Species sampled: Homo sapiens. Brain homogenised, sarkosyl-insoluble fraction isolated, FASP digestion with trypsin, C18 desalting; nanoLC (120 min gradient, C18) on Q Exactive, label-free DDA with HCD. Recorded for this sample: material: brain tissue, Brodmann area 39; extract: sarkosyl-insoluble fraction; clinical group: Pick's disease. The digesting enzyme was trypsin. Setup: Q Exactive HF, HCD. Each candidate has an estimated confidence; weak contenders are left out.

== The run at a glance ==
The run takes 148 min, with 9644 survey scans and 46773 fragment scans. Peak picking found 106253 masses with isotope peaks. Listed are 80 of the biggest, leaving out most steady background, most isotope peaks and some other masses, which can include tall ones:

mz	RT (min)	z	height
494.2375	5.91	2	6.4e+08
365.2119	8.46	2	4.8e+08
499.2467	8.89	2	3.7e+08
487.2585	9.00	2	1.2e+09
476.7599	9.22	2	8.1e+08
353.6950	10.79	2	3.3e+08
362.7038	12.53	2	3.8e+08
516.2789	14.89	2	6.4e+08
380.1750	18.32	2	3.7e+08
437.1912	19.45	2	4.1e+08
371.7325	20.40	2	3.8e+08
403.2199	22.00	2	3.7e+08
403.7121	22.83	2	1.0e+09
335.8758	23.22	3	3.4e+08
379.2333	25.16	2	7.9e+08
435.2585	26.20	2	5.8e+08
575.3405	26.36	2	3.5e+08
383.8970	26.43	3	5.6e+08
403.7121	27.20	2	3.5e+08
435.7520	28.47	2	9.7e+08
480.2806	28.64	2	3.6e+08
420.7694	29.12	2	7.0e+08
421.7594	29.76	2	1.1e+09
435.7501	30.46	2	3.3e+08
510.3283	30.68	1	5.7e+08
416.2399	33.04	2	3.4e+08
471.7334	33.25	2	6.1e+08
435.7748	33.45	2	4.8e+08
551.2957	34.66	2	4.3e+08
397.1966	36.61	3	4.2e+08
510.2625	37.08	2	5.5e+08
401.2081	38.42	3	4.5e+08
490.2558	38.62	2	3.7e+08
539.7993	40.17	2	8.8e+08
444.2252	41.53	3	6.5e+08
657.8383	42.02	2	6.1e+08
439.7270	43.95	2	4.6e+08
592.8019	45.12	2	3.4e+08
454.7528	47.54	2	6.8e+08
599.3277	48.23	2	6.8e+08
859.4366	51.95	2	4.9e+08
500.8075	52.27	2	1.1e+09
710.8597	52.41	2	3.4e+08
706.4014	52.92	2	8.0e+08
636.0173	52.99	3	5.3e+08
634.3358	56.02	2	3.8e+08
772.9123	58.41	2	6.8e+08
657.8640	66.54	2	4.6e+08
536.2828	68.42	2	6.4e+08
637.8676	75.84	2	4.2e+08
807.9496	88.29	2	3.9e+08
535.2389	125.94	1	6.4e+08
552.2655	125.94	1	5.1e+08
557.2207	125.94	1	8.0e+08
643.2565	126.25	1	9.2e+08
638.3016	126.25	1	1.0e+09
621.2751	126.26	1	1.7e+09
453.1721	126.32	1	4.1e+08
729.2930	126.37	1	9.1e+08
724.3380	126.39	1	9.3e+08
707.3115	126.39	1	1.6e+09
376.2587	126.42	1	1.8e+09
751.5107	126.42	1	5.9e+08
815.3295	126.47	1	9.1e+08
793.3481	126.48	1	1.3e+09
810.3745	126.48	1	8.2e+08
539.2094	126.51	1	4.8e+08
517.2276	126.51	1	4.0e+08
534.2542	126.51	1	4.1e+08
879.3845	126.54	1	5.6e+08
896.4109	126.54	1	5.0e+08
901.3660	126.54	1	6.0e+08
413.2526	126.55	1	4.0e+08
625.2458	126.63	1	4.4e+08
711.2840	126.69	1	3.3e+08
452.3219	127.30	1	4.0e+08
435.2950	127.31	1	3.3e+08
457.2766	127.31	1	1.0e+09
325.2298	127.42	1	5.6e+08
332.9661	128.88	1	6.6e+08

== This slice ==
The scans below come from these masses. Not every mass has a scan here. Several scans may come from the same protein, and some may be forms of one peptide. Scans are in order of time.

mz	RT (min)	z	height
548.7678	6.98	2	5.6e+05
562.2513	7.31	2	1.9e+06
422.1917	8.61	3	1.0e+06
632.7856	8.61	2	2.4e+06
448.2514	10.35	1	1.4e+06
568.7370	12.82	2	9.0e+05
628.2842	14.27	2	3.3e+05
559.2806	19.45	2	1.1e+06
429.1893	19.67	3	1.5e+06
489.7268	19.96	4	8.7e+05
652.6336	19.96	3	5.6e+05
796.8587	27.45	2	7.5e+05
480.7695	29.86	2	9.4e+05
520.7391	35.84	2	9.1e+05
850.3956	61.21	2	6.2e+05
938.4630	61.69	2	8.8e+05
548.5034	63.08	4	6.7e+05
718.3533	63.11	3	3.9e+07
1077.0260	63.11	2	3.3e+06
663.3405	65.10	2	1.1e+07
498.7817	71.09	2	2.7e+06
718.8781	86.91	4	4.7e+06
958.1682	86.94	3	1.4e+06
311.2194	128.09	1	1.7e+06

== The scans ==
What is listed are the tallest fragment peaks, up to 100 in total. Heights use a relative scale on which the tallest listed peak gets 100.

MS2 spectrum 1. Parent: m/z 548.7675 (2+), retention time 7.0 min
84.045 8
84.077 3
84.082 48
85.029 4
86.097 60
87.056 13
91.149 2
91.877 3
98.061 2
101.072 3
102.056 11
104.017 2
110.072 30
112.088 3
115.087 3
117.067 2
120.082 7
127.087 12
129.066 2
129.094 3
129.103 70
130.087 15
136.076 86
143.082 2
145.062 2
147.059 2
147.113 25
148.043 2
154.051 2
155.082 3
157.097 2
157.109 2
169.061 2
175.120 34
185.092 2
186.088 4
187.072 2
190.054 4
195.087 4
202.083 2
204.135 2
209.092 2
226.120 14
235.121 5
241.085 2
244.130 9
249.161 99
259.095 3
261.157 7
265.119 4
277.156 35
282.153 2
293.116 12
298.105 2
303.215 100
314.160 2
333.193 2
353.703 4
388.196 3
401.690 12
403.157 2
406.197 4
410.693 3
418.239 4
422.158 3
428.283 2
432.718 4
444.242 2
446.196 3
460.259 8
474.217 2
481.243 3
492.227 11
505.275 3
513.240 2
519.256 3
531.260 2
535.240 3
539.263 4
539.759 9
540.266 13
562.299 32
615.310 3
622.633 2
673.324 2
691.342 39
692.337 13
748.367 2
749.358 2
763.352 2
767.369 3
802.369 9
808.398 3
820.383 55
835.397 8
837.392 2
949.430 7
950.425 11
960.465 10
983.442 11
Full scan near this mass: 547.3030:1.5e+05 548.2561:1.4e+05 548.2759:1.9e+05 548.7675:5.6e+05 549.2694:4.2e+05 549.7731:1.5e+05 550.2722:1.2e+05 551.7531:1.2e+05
Match: LYEEGSN(+0.98)KR (firm)
Source protein: Proteasome subunit alpha type-3 (PSMA3, P25788)
Assigned peaks: y1 at 175.12 | y2 at 303.22 | y3 at 418.24 | y4 at 505.28 | y5 at 562.30 | y6 at 691.34 | y7 at 820.38 | y7(2+) at 410.69 | y8 at 983.44 | y8(2+) at 492.23 | b2 at 277.16 | b3 at 406.20 | b4 at 535.24 | y1-H2O at 157.11 | y4-H2O(2+) at 244.13 | y6-H2O at 673.32 | y7-H2O at 802.37 | y7-H2O(2+) at 401.69 | a2 at 249.16 | p-H2O(2+) at 539.76 | int GS-CO at 117.07 | int GS at 145.06 | int EG-H2O at 169.06 | int EG at 187.07 | int EE-H2O at 241.09 | int EE at 259.10 | int YE-CO at 265.12 | int YE at 293.12 | int YEE at 422.16 | Imm-E-H2O at 84.05 | Imm-K-NH3 at 84.08 | Imm-L/I at 86.10 | Imm-E at 102.06 | Imm-R-NH3 at 112.09 | Imm-Y at 136.08

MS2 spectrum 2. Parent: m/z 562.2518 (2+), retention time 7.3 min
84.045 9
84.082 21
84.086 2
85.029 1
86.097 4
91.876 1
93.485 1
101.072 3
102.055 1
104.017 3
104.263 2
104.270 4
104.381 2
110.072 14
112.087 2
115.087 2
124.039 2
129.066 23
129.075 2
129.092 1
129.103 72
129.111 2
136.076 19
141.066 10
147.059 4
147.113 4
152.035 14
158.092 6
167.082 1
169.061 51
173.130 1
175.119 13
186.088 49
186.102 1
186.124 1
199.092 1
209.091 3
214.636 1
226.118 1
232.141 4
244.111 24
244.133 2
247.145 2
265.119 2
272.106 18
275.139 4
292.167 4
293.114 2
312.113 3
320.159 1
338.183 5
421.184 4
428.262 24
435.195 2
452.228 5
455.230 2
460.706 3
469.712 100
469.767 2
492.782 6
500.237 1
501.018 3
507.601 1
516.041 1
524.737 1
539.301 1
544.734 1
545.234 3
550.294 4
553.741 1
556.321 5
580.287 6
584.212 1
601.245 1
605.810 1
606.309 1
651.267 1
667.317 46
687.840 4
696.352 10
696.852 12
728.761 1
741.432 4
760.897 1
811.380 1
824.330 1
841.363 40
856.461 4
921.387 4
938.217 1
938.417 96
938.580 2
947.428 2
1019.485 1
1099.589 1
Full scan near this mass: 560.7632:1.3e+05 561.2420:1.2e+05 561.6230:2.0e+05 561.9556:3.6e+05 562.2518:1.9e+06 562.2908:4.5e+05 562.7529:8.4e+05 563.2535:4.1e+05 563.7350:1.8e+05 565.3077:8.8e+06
Match: GQPC(+71.04)SQNYR (firm)
Source protein: Inorganic pyrophosphatase 2, mitochondrial (PPA2, Q9H2U2)
Assigned peaks: y1 at 175.12 | y2 at 338.18 | y3 at 452.23 | y4 at 580.29 | y5 at 667.32 | y6 at 841.36 | y6(2+) at 421.18 | y7 at 938.42 | y7(2+) at 469.71 | b2 at 186.09 | y6-NH3 at 824.33 | y7-NH3 at 921.39 | y7-H2O(2+) at 460.71 | y8-H2O(2+) at 524.74 | b2-NH3 at 169.06 | a2 at 158.09 | p-NH3(2+) at 553.74 | int QP at 226.12 | int PC(+71.04)-CO at 244.11 | int PC(+71.04) at 272.11 | int PC(+71.04)SQN at 601.25 | Imm-Q-NH3 at 84.05 | Imm-Q at 101.07 | Imm-R-NH3 at 112.09 | Imm-Y at 136.08

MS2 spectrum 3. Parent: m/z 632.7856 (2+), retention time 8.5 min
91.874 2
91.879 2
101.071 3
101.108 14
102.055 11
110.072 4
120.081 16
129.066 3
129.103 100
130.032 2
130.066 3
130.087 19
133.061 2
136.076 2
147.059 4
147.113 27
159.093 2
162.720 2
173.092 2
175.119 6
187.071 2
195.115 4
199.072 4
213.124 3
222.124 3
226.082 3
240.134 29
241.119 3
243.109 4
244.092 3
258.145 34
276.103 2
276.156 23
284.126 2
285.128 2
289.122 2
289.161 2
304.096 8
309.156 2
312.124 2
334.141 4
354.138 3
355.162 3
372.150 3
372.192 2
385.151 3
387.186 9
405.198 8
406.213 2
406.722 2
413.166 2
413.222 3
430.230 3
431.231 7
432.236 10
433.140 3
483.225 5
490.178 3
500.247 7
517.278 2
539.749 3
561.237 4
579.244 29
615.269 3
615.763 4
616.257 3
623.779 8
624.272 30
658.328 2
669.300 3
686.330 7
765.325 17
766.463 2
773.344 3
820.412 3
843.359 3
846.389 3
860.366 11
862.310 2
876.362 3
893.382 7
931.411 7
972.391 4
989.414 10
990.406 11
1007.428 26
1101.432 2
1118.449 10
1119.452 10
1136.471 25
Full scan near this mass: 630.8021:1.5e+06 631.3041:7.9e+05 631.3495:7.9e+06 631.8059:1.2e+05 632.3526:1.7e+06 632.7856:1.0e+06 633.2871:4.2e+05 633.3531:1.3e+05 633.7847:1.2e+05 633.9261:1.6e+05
Match: KENQWC(+71.04)EEK (firm)
Source protein: S-phase kinase-associated protein 1 (SKP1, P63208)
Assigned peaks: y1 at 147.11 | y2 at 276.16 | y3 at 405.20 | y4 at 579.24 | y5 at 765.33 | y6 at 893.38 | y7 at 1007.43 | y8 at 1136.47 | b2 at 258.15 | b3 at 372.19 | b4 at 500.25 | b5 at 686.33 | b6 at 860.37 | b7 at 989.41 | b8 at 1118.45 | y1-H2O at 129.10 | y1-NH3 at 130.09 | y3-H2O at 387.19 | y4-H2O at 561.24 | y6-NH3 at 876.36 | y7-NH3 at 990.41 | y8-NH3 at 1119.45 | b2-H2O at 240.13 | b2-NH3 at 241.12 | b3-NH3 at 355.16 | b4-NH3 at 483.23 | b5-NH3 at 669.30 | b7-NH3 at 972.39 | b8-NH3 at 1101.43 | a1 at 101.11 | a5 at 658.33 | p-H2O(2+) at 623.78 | p-NH3(2+) at 624.27 | int EN-H2O at 226.08 | int NQ at 243.11 | int EN at 244.09 | int C(+71.04)E-CO at 276.10 | int C(+71.04)E at 304.10 | int ENQ-H2O at 354.14 | int ENQ at 372.15 | int C(+71.04)EE at 433.14 | int WC(+71.04)E at 490.18 | Imm-Q at 101.07 | Imm-E at 102.06 | Imm-W at 159.09

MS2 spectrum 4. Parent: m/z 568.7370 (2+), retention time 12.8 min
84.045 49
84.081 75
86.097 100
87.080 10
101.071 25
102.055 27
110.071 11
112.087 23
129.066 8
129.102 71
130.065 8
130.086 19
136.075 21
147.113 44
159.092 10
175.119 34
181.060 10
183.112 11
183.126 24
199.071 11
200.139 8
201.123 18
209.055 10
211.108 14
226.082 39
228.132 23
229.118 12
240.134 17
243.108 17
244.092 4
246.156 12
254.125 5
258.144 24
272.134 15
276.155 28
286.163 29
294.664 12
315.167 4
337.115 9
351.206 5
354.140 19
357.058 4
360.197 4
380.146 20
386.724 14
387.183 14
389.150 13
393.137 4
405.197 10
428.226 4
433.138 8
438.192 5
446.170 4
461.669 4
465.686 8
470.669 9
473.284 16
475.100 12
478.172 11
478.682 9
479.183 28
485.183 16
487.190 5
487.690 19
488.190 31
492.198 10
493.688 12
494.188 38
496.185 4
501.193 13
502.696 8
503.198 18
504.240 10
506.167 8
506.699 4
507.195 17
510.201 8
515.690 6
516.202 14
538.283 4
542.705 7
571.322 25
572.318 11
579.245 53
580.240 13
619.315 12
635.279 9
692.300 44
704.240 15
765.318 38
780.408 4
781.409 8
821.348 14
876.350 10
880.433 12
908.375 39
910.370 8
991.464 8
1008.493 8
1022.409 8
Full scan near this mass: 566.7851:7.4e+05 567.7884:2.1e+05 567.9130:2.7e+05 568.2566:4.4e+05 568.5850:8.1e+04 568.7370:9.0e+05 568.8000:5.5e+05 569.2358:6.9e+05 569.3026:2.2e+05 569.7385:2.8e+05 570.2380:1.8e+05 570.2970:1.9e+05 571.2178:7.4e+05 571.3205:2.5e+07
Compared with scan 3, the neutral mass is about 128.10 Da lighter. Recurring here: scan 3's y1, y2, y3, y4 and y5. Shifted by that mass: that scan's b3 to 244.09 (b2 here).
Match: ENQWC(+71.04)EEK (firm)
Source protein: S-phase kinase-associated protein 1 (SKP1, P63208)
Assigned peaks: y1 at 147.11 | y2 at 276.16 | y3 at 405.20 | y4 at 579.25 | y5 at 765.32 | b2 at 244.09 | y1-H2O at 129.10 | y1-NH3 at 130.09 | y2-H2O at 258.14 | y3-H2O at 387.18 | y6-NH3 at 876.35 | y6-H2O(2+) at 438.19 | b2-H2O at 226.08 | b3-H2O at 354.14 | a1 at 102.06 | int C(+71.04)EE at 433.14 | Imm-E-H2O at 84.05 | Imm-K-NH3 at 84.08 | Imm-Q at 101.07 | Imm-W at 159.09

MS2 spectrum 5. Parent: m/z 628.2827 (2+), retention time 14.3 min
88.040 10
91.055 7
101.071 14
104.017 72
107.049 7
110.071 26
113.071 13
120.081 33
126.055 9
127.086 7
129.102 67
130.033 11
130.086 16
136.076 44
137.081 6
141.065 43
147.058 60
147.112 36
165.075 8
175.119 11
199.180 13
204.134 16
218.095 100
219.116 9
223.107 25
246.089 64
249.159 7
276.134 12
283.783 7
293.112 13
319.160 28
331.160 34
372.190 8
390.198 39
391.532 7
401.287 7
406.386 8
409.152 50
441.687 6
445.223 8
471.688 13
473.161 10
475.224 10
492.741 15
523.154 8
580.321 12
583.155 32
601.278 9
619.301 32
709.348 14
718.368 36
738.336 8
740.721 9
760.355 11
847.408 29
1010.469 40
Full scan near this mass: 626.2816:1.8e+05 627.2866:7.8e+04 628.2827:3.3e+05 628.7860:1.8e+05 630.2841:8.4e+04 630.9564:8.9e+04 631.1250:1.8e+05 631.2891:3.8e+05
Match: C(+71.04)AYEVTQAN(+0.98)GK (firm)
Source protein: Syntaxin-binding protein 1 (STXBP1, P61764)
Assigned peaks: y1 at 147.11 | y2 at 204.13 | y3 at 319.16 | y4 at 390.20 | y6 at 619.30 | y7 at 718.37 | y8 at 847.41 | y9 at 1010.47 | b2 at 246.09 | b3 at 409.15 | y1-H2O at 129.10 | y1-NH3 at 130.09 | a1 at 147.06 | a2 at 218.10 | int YE at 293.11 | Imm-Q at 101.07 | Imm-Y at 136.08 | Imm-Y M+1 at 137.08

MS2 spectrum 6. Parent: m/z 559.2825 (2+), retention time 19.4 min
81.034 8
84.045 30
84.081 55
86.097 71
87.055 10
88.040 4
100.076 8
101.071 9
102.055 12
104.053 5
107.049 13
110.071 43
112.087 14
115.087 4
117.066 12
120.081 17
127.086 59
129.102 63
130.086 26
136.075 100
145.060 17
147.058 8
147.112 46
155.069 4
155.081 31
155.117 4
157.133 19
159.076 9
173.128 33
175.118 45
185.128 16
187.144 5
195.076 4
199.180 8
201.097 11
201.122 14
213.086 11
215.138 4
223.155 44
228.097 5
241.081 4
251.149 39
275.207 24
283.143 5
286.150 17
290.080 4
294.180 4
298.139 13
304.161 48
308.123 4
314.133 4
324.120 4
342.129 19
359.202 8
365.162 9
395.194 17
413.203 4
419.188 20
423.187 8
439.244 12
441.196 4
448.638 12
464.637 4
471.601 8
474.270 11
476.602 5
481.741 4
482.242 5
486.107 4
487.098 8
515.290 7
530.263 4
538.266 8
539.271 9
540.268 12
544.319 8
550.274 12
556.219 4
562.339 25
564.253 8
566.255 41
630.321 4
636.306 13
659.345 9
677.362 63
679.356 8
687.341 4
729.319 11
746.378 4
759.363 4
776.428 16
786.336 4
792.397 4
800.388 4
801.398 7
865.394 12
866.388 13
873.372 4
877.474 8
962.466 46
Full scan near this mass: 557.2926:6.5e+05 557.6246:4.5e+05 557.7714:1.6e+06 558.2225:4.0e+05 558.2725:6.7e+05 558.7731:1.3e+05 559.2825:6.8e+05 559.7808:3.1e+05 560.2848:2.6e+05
Match: (-17.03)-QETVDC(+71.04)LKK (firm)
Source protein: Calcium/calmodulin-dependent protein kinase type II subunit alpha (CAMK2A, Q9UQM7) (or a close relative)
Assigned peaks: y1 at 147.11 | y2 at 275.21 | y4 at 562.34 | y5 at 677.36 | y6 at 776.43 | y7 at 877.47 | y7(2+) at 439.24 | b2 at 241.08 | b3 at 342.13 | b4 at 441.20 | b5 at 556.22 | y1-H2O at 129.10 | y1-NH3 at 130.09 | y5-H2O at 659.35 | b3-H2O at 324.12 | b4-H2O at 423.19 | a1 at 84.05 | a2 at 213.09 | a3 at 314.13 | a4 at 413.20 | p-H2O(2+) at 550.27 | Imm-K-NH3 at 84.08 | Imm-L/I at 86.10 | Imm-D at 88.04 | Imm-Q at 101.07 | Imm-E at 102.06

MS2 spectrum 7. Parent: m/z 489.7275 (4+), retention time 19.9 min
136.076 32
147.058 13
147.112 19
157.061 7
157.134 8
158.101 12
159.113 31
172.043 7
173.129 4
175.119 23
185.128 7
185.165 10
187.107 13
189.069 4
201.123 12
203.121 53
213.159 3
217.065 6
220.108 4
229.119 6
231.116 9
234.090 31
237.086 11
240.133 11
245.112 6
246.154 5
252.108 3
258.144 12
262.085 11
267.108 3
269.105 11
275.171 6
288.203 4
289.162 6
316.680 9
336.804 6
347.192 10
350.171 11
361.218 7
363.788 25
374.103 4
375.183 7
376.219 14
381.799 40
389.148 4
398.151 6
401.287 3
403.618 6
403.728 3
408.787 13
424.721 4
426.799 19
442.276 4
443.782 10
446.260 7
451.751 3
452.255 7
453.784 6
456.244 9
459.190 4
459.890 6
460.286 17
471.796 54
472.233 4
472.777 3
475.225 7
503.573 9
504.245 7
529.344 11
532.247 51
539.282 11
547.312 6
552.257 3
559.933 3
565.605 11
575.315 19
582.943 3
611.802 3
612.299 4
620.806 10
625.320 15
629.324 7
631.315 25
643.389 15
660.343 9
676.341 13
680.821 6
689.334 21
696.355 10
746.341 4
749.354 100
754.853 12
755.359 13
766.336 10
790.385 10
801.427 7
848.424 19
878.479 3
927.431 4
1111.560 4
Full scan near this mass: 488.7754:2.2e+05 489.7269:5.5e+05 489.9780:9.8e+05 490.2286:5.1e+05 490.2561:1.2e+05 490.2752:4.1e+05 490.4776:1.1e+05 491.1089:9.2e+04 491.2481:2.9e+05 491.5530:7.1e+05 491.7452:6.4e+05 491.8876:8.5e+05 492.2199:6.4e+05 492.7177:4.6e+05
Match: SC(+71.04)SVMHEALHNHYTQK (firm)
Source protein: Immunoglobulin gamma-1 heavy chain (P0DOX5) (or a close relative)
Assigned peaks: y1 at 147.11 | y2 at 275.17 | y3 at 376.22 | y4 at 539.28 | y5 at 676.34 | y6 at 790.39 | y7 at 927.43 | y9 at 1111.56 | y10(2+) at 620.81 | y11(2+) at 689.33 | y11(3+) at 459.89 | y12(2+) at 754.85 | y12(3+) at 503.57 | y14(3+) at 565.61 | b2 at 262.09 | y2-NH3 at 258.14 | y10-H2O(2+) at 611.80 | y10-NH3(2+) at 612.30 | y11-NH3(2+) at 680.82 | y12-NH3(2+) at 746.34 | a2 at 234.09 | int MHE at 398.15 | Imm-Y at 136.08 | y12(2+) M+1 at 755.36

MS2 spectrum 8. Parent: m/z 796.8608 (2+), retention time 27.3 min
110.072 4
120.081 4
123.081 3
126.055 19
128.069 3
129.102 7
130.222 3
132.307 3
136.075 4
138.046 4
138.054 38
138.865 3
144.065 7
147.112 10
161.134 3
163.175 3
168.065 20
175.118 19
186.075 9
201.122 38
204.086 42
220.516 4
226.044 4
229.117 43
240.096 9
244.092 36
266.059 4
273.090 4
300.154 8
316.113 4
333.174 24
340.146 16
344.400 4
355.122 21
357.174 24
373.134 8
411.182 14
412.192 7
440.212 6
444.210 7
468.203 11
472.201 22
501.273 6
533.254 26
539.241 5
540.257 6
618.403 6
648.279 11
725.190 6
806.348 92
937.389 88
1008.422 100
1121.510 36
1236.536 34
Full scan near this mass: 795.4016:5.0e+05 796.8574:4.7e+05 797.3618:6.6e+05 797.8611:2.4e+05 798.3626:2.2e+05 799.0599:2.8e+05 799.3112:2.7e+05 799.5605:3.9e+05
Match: VEQDLAMGTDAEGEK (firm)
Source protein: Syntaxin-binding protein 1 (STXBP1, P61764)
Assigned peaks: y1 at 147.11 | y3 at 333.17 | y5 at 533.25 | y6 at 648.28 | y8 at 806.35 | y9 at 937.39 | y10 at 1008.42 | y11 at 1121.51 | y12 at 1236.54 | b2 at 229.12 | b3 at 357.17 | b4 at 472.20 | y1-H2O at 129.10 | y4-H2O at 444.21 | b3-NH3 at 340.15 | a2 at 201.12 | int QD at 244.09 | int DLA at 300.15 | int DAE at 316.11 | int EQD-H2O at 355.12 | int EQD at 373.13

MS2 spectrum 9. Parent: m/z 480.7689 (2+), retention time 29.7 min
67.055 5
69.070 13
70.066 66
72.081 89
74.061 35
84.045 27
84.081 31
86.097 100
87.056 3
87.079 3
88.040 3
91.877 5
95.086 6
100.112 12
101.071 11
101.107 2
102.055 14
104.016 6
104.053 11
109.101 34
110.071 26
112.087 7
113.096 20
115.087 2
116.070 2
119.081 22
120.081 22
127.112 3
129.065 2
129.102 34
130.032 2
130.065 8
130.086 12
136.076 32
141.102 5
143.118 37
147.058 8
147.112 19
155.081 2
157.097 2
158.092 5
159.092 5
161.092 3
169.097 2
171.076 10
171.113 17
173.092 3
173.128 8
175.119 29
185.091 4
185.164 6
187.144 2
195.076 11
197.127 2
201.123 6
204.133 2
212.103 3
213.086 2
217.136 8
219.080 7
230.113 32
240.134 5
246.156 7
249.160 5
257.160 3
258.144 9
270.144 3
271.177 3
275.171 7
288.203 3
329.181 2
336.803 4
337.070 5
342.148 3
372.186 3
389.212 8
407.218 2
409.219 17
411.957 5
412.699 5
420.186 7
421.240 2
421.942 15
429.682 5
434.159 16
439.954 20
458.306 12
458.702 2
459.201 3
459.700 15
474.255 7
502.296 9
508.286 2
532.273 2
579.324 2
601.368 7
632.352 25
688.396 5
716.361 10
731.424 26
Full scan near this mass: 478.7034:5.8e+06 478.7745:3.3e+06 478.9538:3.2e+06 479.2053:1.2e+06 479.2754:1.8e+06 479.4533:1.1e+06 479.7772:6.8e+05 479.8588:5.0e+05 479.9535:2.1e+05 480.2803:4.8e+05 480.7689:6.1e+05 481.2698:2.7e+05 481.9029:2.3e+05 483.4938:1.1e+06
Match: TQVC(+71.04)GILR (firm)
Source protein: Glucose-6-phosphate 1-dehydrogenase (G6PD, P11413)
Assigned peaks: y1 at 175.12 | y2 at 288.20 | y4 at 458.31 | y5 at 632.35 | y6 at 731.42 | b2 at 230.11 | b3 at 329.18 | y1-NH3 at 158.09 | y2-NH3 at 271.18 | b2-H2O at 212.10 | b2-NH3 at 213.09 | a1 at 74.06 | int QVC(+71.04)G at 459.20 | Imm-V at 72.08 | Imm-Q-NH3 at 84.05 | Imm-L/I at 86.10 | Imm-Q at 101.07 | Imm-R-NH3 at 112.09
Probable second peptide in the scan: GLTSVINQK (2+, m/z 480.28): y1 at 147.11 | b2 at 171.11 | y2 at 275.17 | y3 at 389.21 | y4 at 502.30 | y5 at 601.37 | y6 at 688.40

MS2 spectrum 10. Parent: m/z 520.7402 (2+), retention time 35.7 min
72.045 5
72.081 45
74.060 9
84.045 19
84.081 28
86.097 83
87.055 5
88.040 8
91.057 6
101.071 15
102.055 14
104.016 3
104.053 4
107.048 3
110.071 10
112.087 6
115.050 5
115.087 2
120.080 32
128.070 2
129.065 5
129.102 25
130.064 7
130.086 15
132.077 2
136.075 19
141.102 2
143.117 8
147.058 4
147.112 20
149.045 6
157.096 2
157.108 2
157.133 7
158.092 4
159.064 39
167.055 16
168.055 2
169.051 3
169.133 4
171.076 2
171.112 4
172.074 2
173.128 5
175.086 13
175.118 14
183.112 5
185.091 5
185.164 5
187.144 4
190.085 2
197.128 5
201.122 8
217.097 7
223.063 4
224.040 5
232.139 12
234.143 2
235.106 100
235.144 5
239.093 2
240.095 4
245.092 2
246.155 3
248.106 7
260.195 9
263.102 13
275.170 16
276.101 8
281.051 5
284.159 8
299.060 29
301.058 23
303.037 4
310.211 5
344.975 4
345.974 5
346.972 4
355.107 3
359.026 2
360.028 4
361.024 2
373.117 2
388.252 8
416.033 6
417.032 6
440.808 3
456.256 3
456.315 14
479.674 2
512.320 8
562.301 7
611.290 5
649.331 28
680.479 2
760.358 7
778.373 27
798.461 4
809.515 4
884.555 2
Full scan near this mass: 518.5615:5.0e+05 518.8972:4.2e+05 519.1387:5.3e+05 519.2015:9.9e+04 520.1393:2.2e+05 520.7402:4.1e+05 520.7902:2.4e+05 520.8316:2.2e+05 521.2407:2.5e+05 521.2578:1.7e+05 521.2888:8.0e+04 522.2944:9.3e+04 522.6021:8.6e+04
Match: DFESC(+71.04)LGAK (firm)
Source protein: Cytoplasmic aconitate hydratase (ACO1, P21399)
Assigned peaks: y1 at 147.11 | y3 at 275.17 | y4 at 388.25 | y5 at 562.30 | y6 at 649.33 | y7 at 778.37 | b2 at 263.10 | y1-H2O at 129.10 | y1-NH3 at 130.09 | y2-NH3 at 201.12 | y7-H2O at 760.36 | b2-H2O at 245.09 | a1 at 88.04 | a2 at 235.11 | Imm-E-H2O at 84.05 | Imm-K-NH3 at 84.08 | Imm-L/I at 86.10 | Imm-E at 102.06 | Imm-F at 120.08

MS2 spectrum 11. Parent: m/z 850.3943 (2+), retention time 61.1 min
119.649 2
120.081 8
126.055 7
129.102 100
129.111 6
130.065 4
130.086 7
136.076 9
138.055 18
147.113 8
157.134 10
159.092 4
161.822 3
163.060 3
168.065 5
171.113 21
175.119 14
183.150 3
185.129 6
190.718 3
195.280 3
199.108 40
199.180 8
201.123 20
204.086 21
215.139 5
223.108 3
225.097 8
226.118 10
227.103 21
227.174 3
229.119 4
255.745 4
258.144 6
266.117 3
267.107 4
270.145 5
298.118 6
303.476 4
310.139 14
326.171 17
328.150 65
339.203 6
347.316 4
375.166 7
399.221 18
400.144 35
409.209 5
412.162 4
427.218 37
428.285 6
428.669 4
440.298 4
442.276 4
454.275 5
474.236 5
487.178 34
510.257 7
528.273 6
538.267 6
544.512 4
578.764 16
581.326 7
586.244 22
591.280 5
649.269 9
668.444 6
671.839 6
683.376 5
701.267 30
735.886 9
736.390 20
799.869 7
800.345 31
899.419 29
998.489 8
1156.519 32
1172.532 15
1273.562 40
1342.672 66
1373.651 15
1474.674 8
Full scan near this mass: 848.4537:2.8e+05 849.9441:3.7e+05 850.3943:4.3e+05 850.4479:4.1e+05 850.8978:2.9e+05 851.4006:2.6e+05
Match: TPEVTC(+71.04)VVVDVSHED (firm)
Source protein: Immunoglobulin gamma-1 heavy chain (P0DOX5) (or a close relative)
Assigned peaks: y3 at 400.14 | y4 at 487.18 | y5 at 586.24 | y6 at 701.27 | y7 at 800.35 | y8 at 899.42 | y9 at 998.49 | y10 at 1172.53 | y11 at 1273.56 | y14(2+) at 799.87 | b2 at 199.11 | b3 at 328.15 | b4 at 427.22 | b5 at 528.27 | b3-H2O at 310.14 | b4-H2O at 409.21 | b5-H2O at 510.26 | a2 at 171.11 | a4 at 399.22 | int VT at 201.12 | int SH at 225.10 | int PE at 227.10 | int EV at 229.12 | int HE at 267.11 | int PEV at 326.17 | int VTC(+71.04)V at 474.24

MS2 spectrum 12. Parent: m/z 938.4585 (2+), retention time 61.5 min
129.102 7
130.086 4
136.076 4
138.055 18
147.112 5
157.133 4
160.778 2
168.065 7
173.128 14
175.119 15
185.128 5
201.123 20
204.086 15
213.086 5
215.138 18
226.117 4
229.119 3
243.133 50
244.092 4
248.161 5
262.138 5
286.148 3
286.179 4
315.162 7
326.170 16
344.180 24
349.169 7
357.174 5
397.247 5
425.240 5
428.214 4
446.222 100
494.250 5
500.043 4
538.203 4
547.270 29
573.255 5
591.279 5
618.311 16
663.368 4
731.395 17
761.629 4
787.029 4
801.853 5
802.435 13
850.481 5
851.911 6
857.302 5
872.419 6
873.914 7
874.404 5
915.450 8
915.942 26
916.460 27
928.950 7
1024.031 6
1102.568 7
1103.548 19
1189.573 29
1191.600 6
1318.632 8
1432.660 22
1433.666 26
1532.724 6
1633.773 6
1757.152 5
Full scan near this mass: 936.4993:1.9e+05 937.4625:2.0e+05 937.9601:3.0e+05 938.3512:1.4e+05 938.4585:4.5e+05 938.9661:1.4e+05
Match: IETVN(+0.98)ESWNALATPSDK (good); alternatively IETVNESWNALATPSDK at M+1 (speculative)
Either deamidation, or the instrument picked a heavier isotope.
Source protein: Cytoplasmic aconitate hydratase (ACO1, P21399)
Assigned peaks (first sequence): y1 at 147.11 | y2 at 262.14 | y3 at 349.17 | y4 at 446.22 | y5 at 547.27 | y6 at 618.31 | y7 at 731.40 | y8 at 802.44 | y9 at 916.46 | y10 at 1102.57 | y11 at 1189.57 | y12 at 1318.63 | y13 at 1433.67 | y14 at 1532.72 | y15 at 1633.77 | b2 at 243.13 | b3 at 344.18 | y1-H2O at 129.10 | y1-NH3 at 130.09 | y4-H2O at 428.21 | b3-H2O at 326.17 | b4-H2O at 425.24 | a2 at 215.14 | int AL-CO at 157.13 | int TV-CO at 173.13 | int AL at 185.13 | int TV at 201.12 | int ATPS at 357.17

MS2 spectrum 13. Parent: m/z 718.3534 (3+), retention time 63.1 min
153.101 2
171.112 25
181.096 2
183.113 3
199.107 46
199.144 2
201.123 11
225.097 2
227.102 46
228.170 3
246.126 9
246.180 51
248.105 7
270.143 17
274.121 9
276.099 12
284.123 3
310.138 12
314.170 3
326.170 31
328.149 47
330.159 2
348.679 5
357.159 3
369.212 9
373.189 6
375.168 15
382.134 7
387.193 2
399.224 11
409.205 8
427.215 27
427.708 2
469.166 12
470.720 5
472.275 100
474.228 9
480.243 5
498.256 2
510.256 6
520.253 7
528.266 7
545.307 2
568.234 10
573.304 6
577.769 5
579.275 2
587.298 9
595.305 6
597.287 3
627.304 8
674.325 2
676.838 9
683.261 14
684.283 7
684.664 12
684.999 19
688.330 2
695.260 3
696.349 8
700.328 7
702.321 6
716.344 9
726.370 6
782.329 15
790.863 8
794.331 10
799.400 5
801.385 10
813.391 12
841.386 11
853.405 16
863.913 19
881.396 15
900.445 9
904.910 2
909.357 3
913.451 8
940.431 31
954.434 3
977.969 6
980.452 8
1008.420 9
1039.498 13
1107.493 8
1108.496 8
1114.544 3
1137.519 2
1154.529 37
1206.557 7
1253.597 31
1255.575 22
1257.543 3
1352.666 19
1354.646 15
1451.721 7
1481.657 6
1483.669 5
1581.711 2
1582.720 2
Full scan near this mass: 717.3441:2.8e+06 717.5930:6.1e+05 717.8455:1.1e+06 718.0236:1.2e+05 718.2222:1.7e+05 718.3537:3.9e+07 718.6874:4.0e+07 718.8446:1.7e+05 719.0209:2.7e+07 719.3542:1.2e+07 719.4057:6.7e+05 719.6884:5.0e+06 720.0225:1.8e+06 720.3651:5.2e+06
Compared with scan 11, this peptide measures about 453.26 Da heavier. Recurring here: scan 11's b2, b3, b4 and b5. Shifted by that mass: that scan's y3 to 853.41 (y7 here), y4 to 940.43 (y8 here), y5 to 1039.50 (y9 here), y6 to 1154.53 (y10 here), y7 to 1253.60 (y11 here).
Match: TPEVTC(+71.04)VVVDVSHEDPEVK (firm)
Source protein: Immunoglobulin gamma-1 heavy chain (P0DOX5) (or a close relative)
Assigned peaks: y2 at 246.18 | y4 at 472.28 | y5 at 587.30 | y6 at 716.34 | y7 at 853.41 | y8 at 940.43 | y8(2+) at 470.72 | y9 at 1039.50 | y9(2+) at 520.25 | y10 at 1154.53 | y10(2+) at 577.77 | y11 at 1253.60 | y11(2+) at 627.30 | y12 at 1352.67 | y12(2+) at 676.84 | y13 at 1451.72 | y13(2+) at 726.37 | y14(2+) at 813.39 | y15(2+) at 863.91 | y16(2+) at 913.45 | y17(2+) at 977.97 | y18(3+) at 684.66 | b2 at 199.11 | b3 at 328.15 | b4 at 427.22 | b5 at 528.27 | b6 at 702.32 | b7 at 801.39 | b8 at 900.45 | b10 at 1114.54 | b15(2+) at 841.39 | b17(2+) at 954.43 | y2-H2O at 228.17 | b2-H2O at 181.10 | b3-H2O at 310.14 | b4-H2O at 409.21 | b5-H2O at 510.26 | a2 at 171.11 | a4 at 399.22 | int VT-H2O at 183.11 | int VV at 199.14 | int VT at 201.12 | int SH at 225.10 | int PE at 227.10 | int C(+71.04)V-CO at 246.13 | int TC(+71.04)-CO at 248.11 | int C(+71.04)V at 274.12 | int TC(+71.04) at 276.10 | int VVD at 314.17 | int PEV at 326.17 | int VTC(+71.04)-H2O at 357.16 | int C(+71.04)VV at 373.19 | int VTC(+71.04) at 375.17 | int HED at 382.13 | int SHED at 469.17 | int PEVTC(+71.04)V at 700.33 | y18(3+) M+1 at 685.00

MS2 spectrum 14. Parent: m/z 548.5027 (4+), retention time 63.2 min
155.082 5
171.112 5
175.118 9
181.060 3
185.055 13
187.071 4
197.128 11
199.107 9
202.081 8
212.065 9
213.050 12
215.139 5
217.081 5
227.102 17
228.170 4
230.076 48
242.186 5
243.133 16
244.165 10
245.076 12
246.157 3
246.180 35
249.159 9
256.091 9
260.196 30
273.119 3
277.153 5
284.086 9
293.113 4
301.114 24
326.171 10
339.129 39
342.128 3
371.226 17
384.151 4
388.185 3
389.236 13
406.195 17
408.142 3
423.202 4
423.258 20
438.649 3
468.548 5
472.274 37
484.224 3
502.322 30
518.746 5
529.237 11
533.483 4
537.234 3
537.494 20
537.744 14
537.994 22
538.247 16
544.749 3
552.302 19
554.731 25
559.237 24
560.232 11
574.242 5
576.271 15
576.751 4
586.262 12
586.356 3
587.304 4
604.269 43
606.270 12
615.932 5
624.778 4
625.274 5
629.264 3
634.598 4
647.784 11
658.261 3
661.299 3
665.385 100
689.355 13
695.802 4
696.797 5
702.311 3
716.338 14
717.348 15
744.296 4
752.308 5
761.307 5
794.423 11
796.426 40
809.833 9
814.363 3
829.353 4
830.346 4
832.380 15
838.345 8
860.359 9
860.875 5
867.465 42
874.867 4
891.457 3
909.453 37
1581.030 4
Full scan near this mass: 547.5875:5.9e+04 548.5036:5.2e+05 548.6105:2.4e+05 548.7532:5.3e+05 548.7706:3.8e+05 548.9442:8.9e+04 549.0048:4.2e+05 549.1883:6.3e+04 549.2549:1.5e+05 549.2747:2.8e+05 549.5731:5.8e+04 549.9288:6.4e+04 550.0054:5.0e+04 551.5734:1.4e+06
Match: TPEVTC(+71.04)VVVDVSHEDPEVK plus a calcium ion in place of two protons (+37.947 Da), site not determined (tentative)
Source protein: Immunoglobulin gamma-1 heavy chain (P0DOX5) (or a close relative), if the peptide is right
Assigned peaks: y2 at 246.18 | y4 at 472.27 | y5 at 587.30 | y6 at 716.34 | y12(2+) at 695.80 | b2 at 199.11 | b6 at 702.31 | b15(2+) at 860.36 | y2-H2O at 228.17 | a2 at 171.11

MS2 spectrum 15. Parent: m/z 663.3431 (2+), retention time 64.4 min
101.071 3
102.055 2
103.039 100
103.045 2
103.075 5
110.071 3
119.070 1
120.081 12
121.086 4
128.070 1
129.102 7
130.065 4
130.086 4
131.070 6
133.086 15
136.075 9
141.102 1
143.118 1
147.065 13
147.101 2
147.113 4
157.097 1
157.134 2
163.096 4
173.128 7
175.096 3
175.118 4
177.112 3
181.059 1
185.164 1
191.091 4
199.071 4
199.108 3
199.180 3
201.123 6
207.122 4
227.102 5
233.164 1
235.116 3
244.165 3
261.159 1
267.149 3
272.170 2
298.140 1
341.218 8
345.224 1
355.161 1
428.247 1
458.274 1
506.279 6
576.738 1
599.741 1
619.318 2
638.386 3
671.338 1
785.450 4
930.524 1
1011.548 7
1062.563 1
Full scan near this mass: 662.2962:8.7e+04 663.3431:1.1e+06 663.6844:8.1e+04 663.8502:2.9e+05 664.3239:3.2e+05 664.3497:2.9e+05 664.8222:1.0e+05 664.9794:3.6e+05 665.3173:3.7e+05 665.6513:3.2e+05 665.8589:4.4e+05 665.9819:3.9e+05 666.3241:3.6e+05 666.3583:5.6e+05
Match: no confident match
Part of the spectrum fits: ESVPEFPLSPPK (2+, m/z 663.85): y1 at 147.11 | y2 at 244.17 | y3 at 341.22 | y4 at 428.25 | y6 at 638.39 | y7 at 785.45 | y9 at 1011.55

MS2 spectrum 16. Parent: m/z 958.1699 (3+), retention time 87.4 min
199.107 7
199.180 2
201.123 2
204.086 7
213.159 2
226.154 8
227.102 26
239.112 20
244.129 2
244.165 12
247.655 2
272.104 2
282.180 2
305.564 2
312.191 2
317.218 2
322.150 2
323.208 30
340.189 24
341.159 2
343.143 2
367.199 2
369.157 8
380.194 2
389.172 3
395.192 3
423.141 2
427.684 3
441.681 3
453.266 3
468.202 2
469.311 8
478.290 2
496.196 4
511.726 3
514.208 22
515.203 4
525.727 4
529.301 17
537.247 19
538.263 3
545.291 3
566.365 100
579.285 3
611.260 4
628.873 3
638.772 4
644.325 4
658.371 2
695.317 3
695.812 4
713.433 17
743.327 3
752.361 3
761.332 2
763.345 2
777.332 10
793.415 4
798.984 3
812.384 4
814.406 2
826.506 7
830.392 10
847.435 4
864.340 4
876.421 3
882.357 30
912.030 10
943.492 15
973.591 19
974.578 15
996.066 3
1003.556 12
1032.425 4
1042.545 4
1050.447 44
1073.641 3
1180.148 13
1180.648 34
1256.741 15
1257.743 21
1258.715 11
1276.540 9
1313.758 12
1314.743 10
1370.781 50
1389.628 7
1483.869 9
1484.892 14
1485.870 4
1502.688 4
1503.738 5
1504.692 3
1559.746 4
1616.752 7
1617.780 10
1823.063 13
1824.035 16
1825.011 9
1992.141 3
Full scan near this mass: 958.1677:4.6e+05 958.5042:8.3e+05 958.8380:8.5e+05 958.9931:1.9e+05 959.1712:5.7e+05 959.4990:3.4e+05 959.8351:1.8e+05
Match: THTC(+71.04)PPC(+71.04)PAPELLGGPSVFLFPPKPK (firm)
Source protein: Immunoglobulin gamma-1 heavy chain (P0DOX5) (or a close relative)
Assigned peaks: y2 at 244.17 | y4 at 469.31 | y5 at 566.37 | y6 at 713.43 | y7 at 826.51 | y8 at 973.59 | y11 at 1256.74 | y11(2+) at 628.87 | y12 at 1313.76 | y13 at 1370.78 | y14 at 1483.87 | y15(2+) at 798.98 | y17 at 1823.06 | y17(2+) at 912.03 | y19(2+) at 996.07 | y22(2+) at 1180.15 | b2 at 239.11 | b4 at 514.21 | b5 at 611.26 | b7 at 882.36 | b7(2+) at 441.68 | b9 at 1050.45 | b9(2+) at 525.73 | b11 at 1276.54 | b11(2+) at 638.77 | b12 at 1389.63 | b12(2+) at 695.32 | b13 at 1502.69 | b14 at 1559.75 | b15 at 1616.75 | y2-H2O at 226.15 | b3-H2O at 322.15 | b4-H2O at 496.20 | b7-H2O at 864.34 | b9-H2O at 1032.43 | int PE-CO at 199.11 | int PE at 227.10 | int C(+71.04)P at 272.10 | int PPK at 323.21 | int C(+71.04)PA at 343.14 | int C(+71.04)PP at 369.16 | int PAPE at 395.19 | int PELL at 453.27 | int PPC(+71.04)PA at 537.25 | y22(2+) M+1 at 1180.65 | y11 M+1 at 1257.74

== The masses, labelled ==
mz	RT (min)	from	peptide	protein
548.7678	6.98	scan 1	LYEEGSN(+0.98)KR	PSMA3
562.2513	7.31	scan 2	GQPC(+71.04)SQNYR	PPA2
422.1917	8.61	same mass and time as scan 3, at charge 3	KENQWC(+71.04)EEK	SKP1
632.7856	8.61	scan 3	KENQWC(+71.04)EEK	SKP1
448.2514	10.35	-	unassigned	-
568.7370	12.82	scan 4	ENQWC(+71.04)EEK	SKP1
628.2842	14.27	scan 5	C(+71.04)AYEVTQAN(+0.98)GK	STXBP1
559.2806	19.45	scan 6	(-17.03)-QETVDC(+71.04)LKK	CAMK2A (or a close relative)
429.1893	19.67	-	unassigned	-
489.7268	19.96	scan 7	SC(+71.04)SVMHEALHNHYTQK	Immunoglobulin gamma-1 heavy chain (P0DOX5) (or a close relative)
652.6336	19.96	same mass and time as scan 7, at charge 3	SC(+71.04)SVMHEALHNHYTQK	Immunoglobulin gamma-1 heavy chain (P0DOX5) (or a close relative)
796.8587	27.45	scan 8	VEQDLAMGTDAEGEK	STXBP1
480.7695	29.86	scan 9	TQVC(+71.04)GILR	G6PD
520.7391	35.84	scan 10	DFESC(+71.04)LGAK	ACO1
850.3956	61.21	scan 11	TPEVTC(+71.04)VVVDVSHED	Immunoglobulin gamma-1 heavy chain (P0DOX5) (or a close relative)
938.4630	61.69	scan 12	IETVN(+0.98)ESWNALATPSDK	ACO1
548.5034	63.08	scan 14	TPEVTC(+71.04)VVVDVSHEDPEVK plus a calcium ion in place of two protons (+37.947 Da), site not determined (only a guess)	Immunoglobulin gamma-1 heavy chain (P0DOX5) (or a close relative), if the peptide is right
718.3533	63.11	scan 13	TPEVTC(+71.04)VVVDVSHEDPEVK	Immunoglobulin gamma-1 heavy chain (P0DOX5) (or a close relative)
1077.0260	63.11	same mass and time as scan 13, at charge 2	TPEVTC(+71.04)VVVDVSHEDPEVK	Immunoglobulin gamma-1 heavy chain (P0DOX5) (or a close relative)
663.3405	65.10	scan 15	unassigned	-
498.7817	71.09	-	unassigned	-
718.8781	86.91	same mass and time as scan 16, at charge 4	THTC(+71.04)PPC(+71.04)PAPELLGGPSVFLFPPKPK	Immunoglobulin gamma-1 heavy chain (P0DOX5) (or a close relative)
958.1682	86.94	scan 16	THTC(+71.04)PPC(+71.04)PAPELLGGPSVFLFPPKPK	Immunoglobulin gamma-1 heavy chain (P0DOX5) (or a close relative)
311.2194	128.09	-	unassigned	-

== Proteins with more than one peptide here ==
- Scans 3 and 4: 2 peptides of S-phase kinase-associated protein 1 (SKP1, P63208). These scans cover residues 155-163 of its 163 residues.
- Scans 5 and 8: 2 peptides of Syntaxin-binding protein 1 (STXBP1, P61764). These scans cover residues 368-382 and 552-562 of its 594 residues.
- Scans 7, 11, 13 and 16: 4 peptides of Immunoglobulin gamma-1 heavy chain (P0DOX5). These scans cover residues 225-250, 258-276 and 426-441 of its 449 residues. Each could also come from a close relative. Scan 14 may belong here too.
- Scans 10 and 12: 2 peptides of Cytoplasmic aconitate hydratase (ACO1, P21399). These scans cover residues 388-396 and 616-632 of its 889 residues.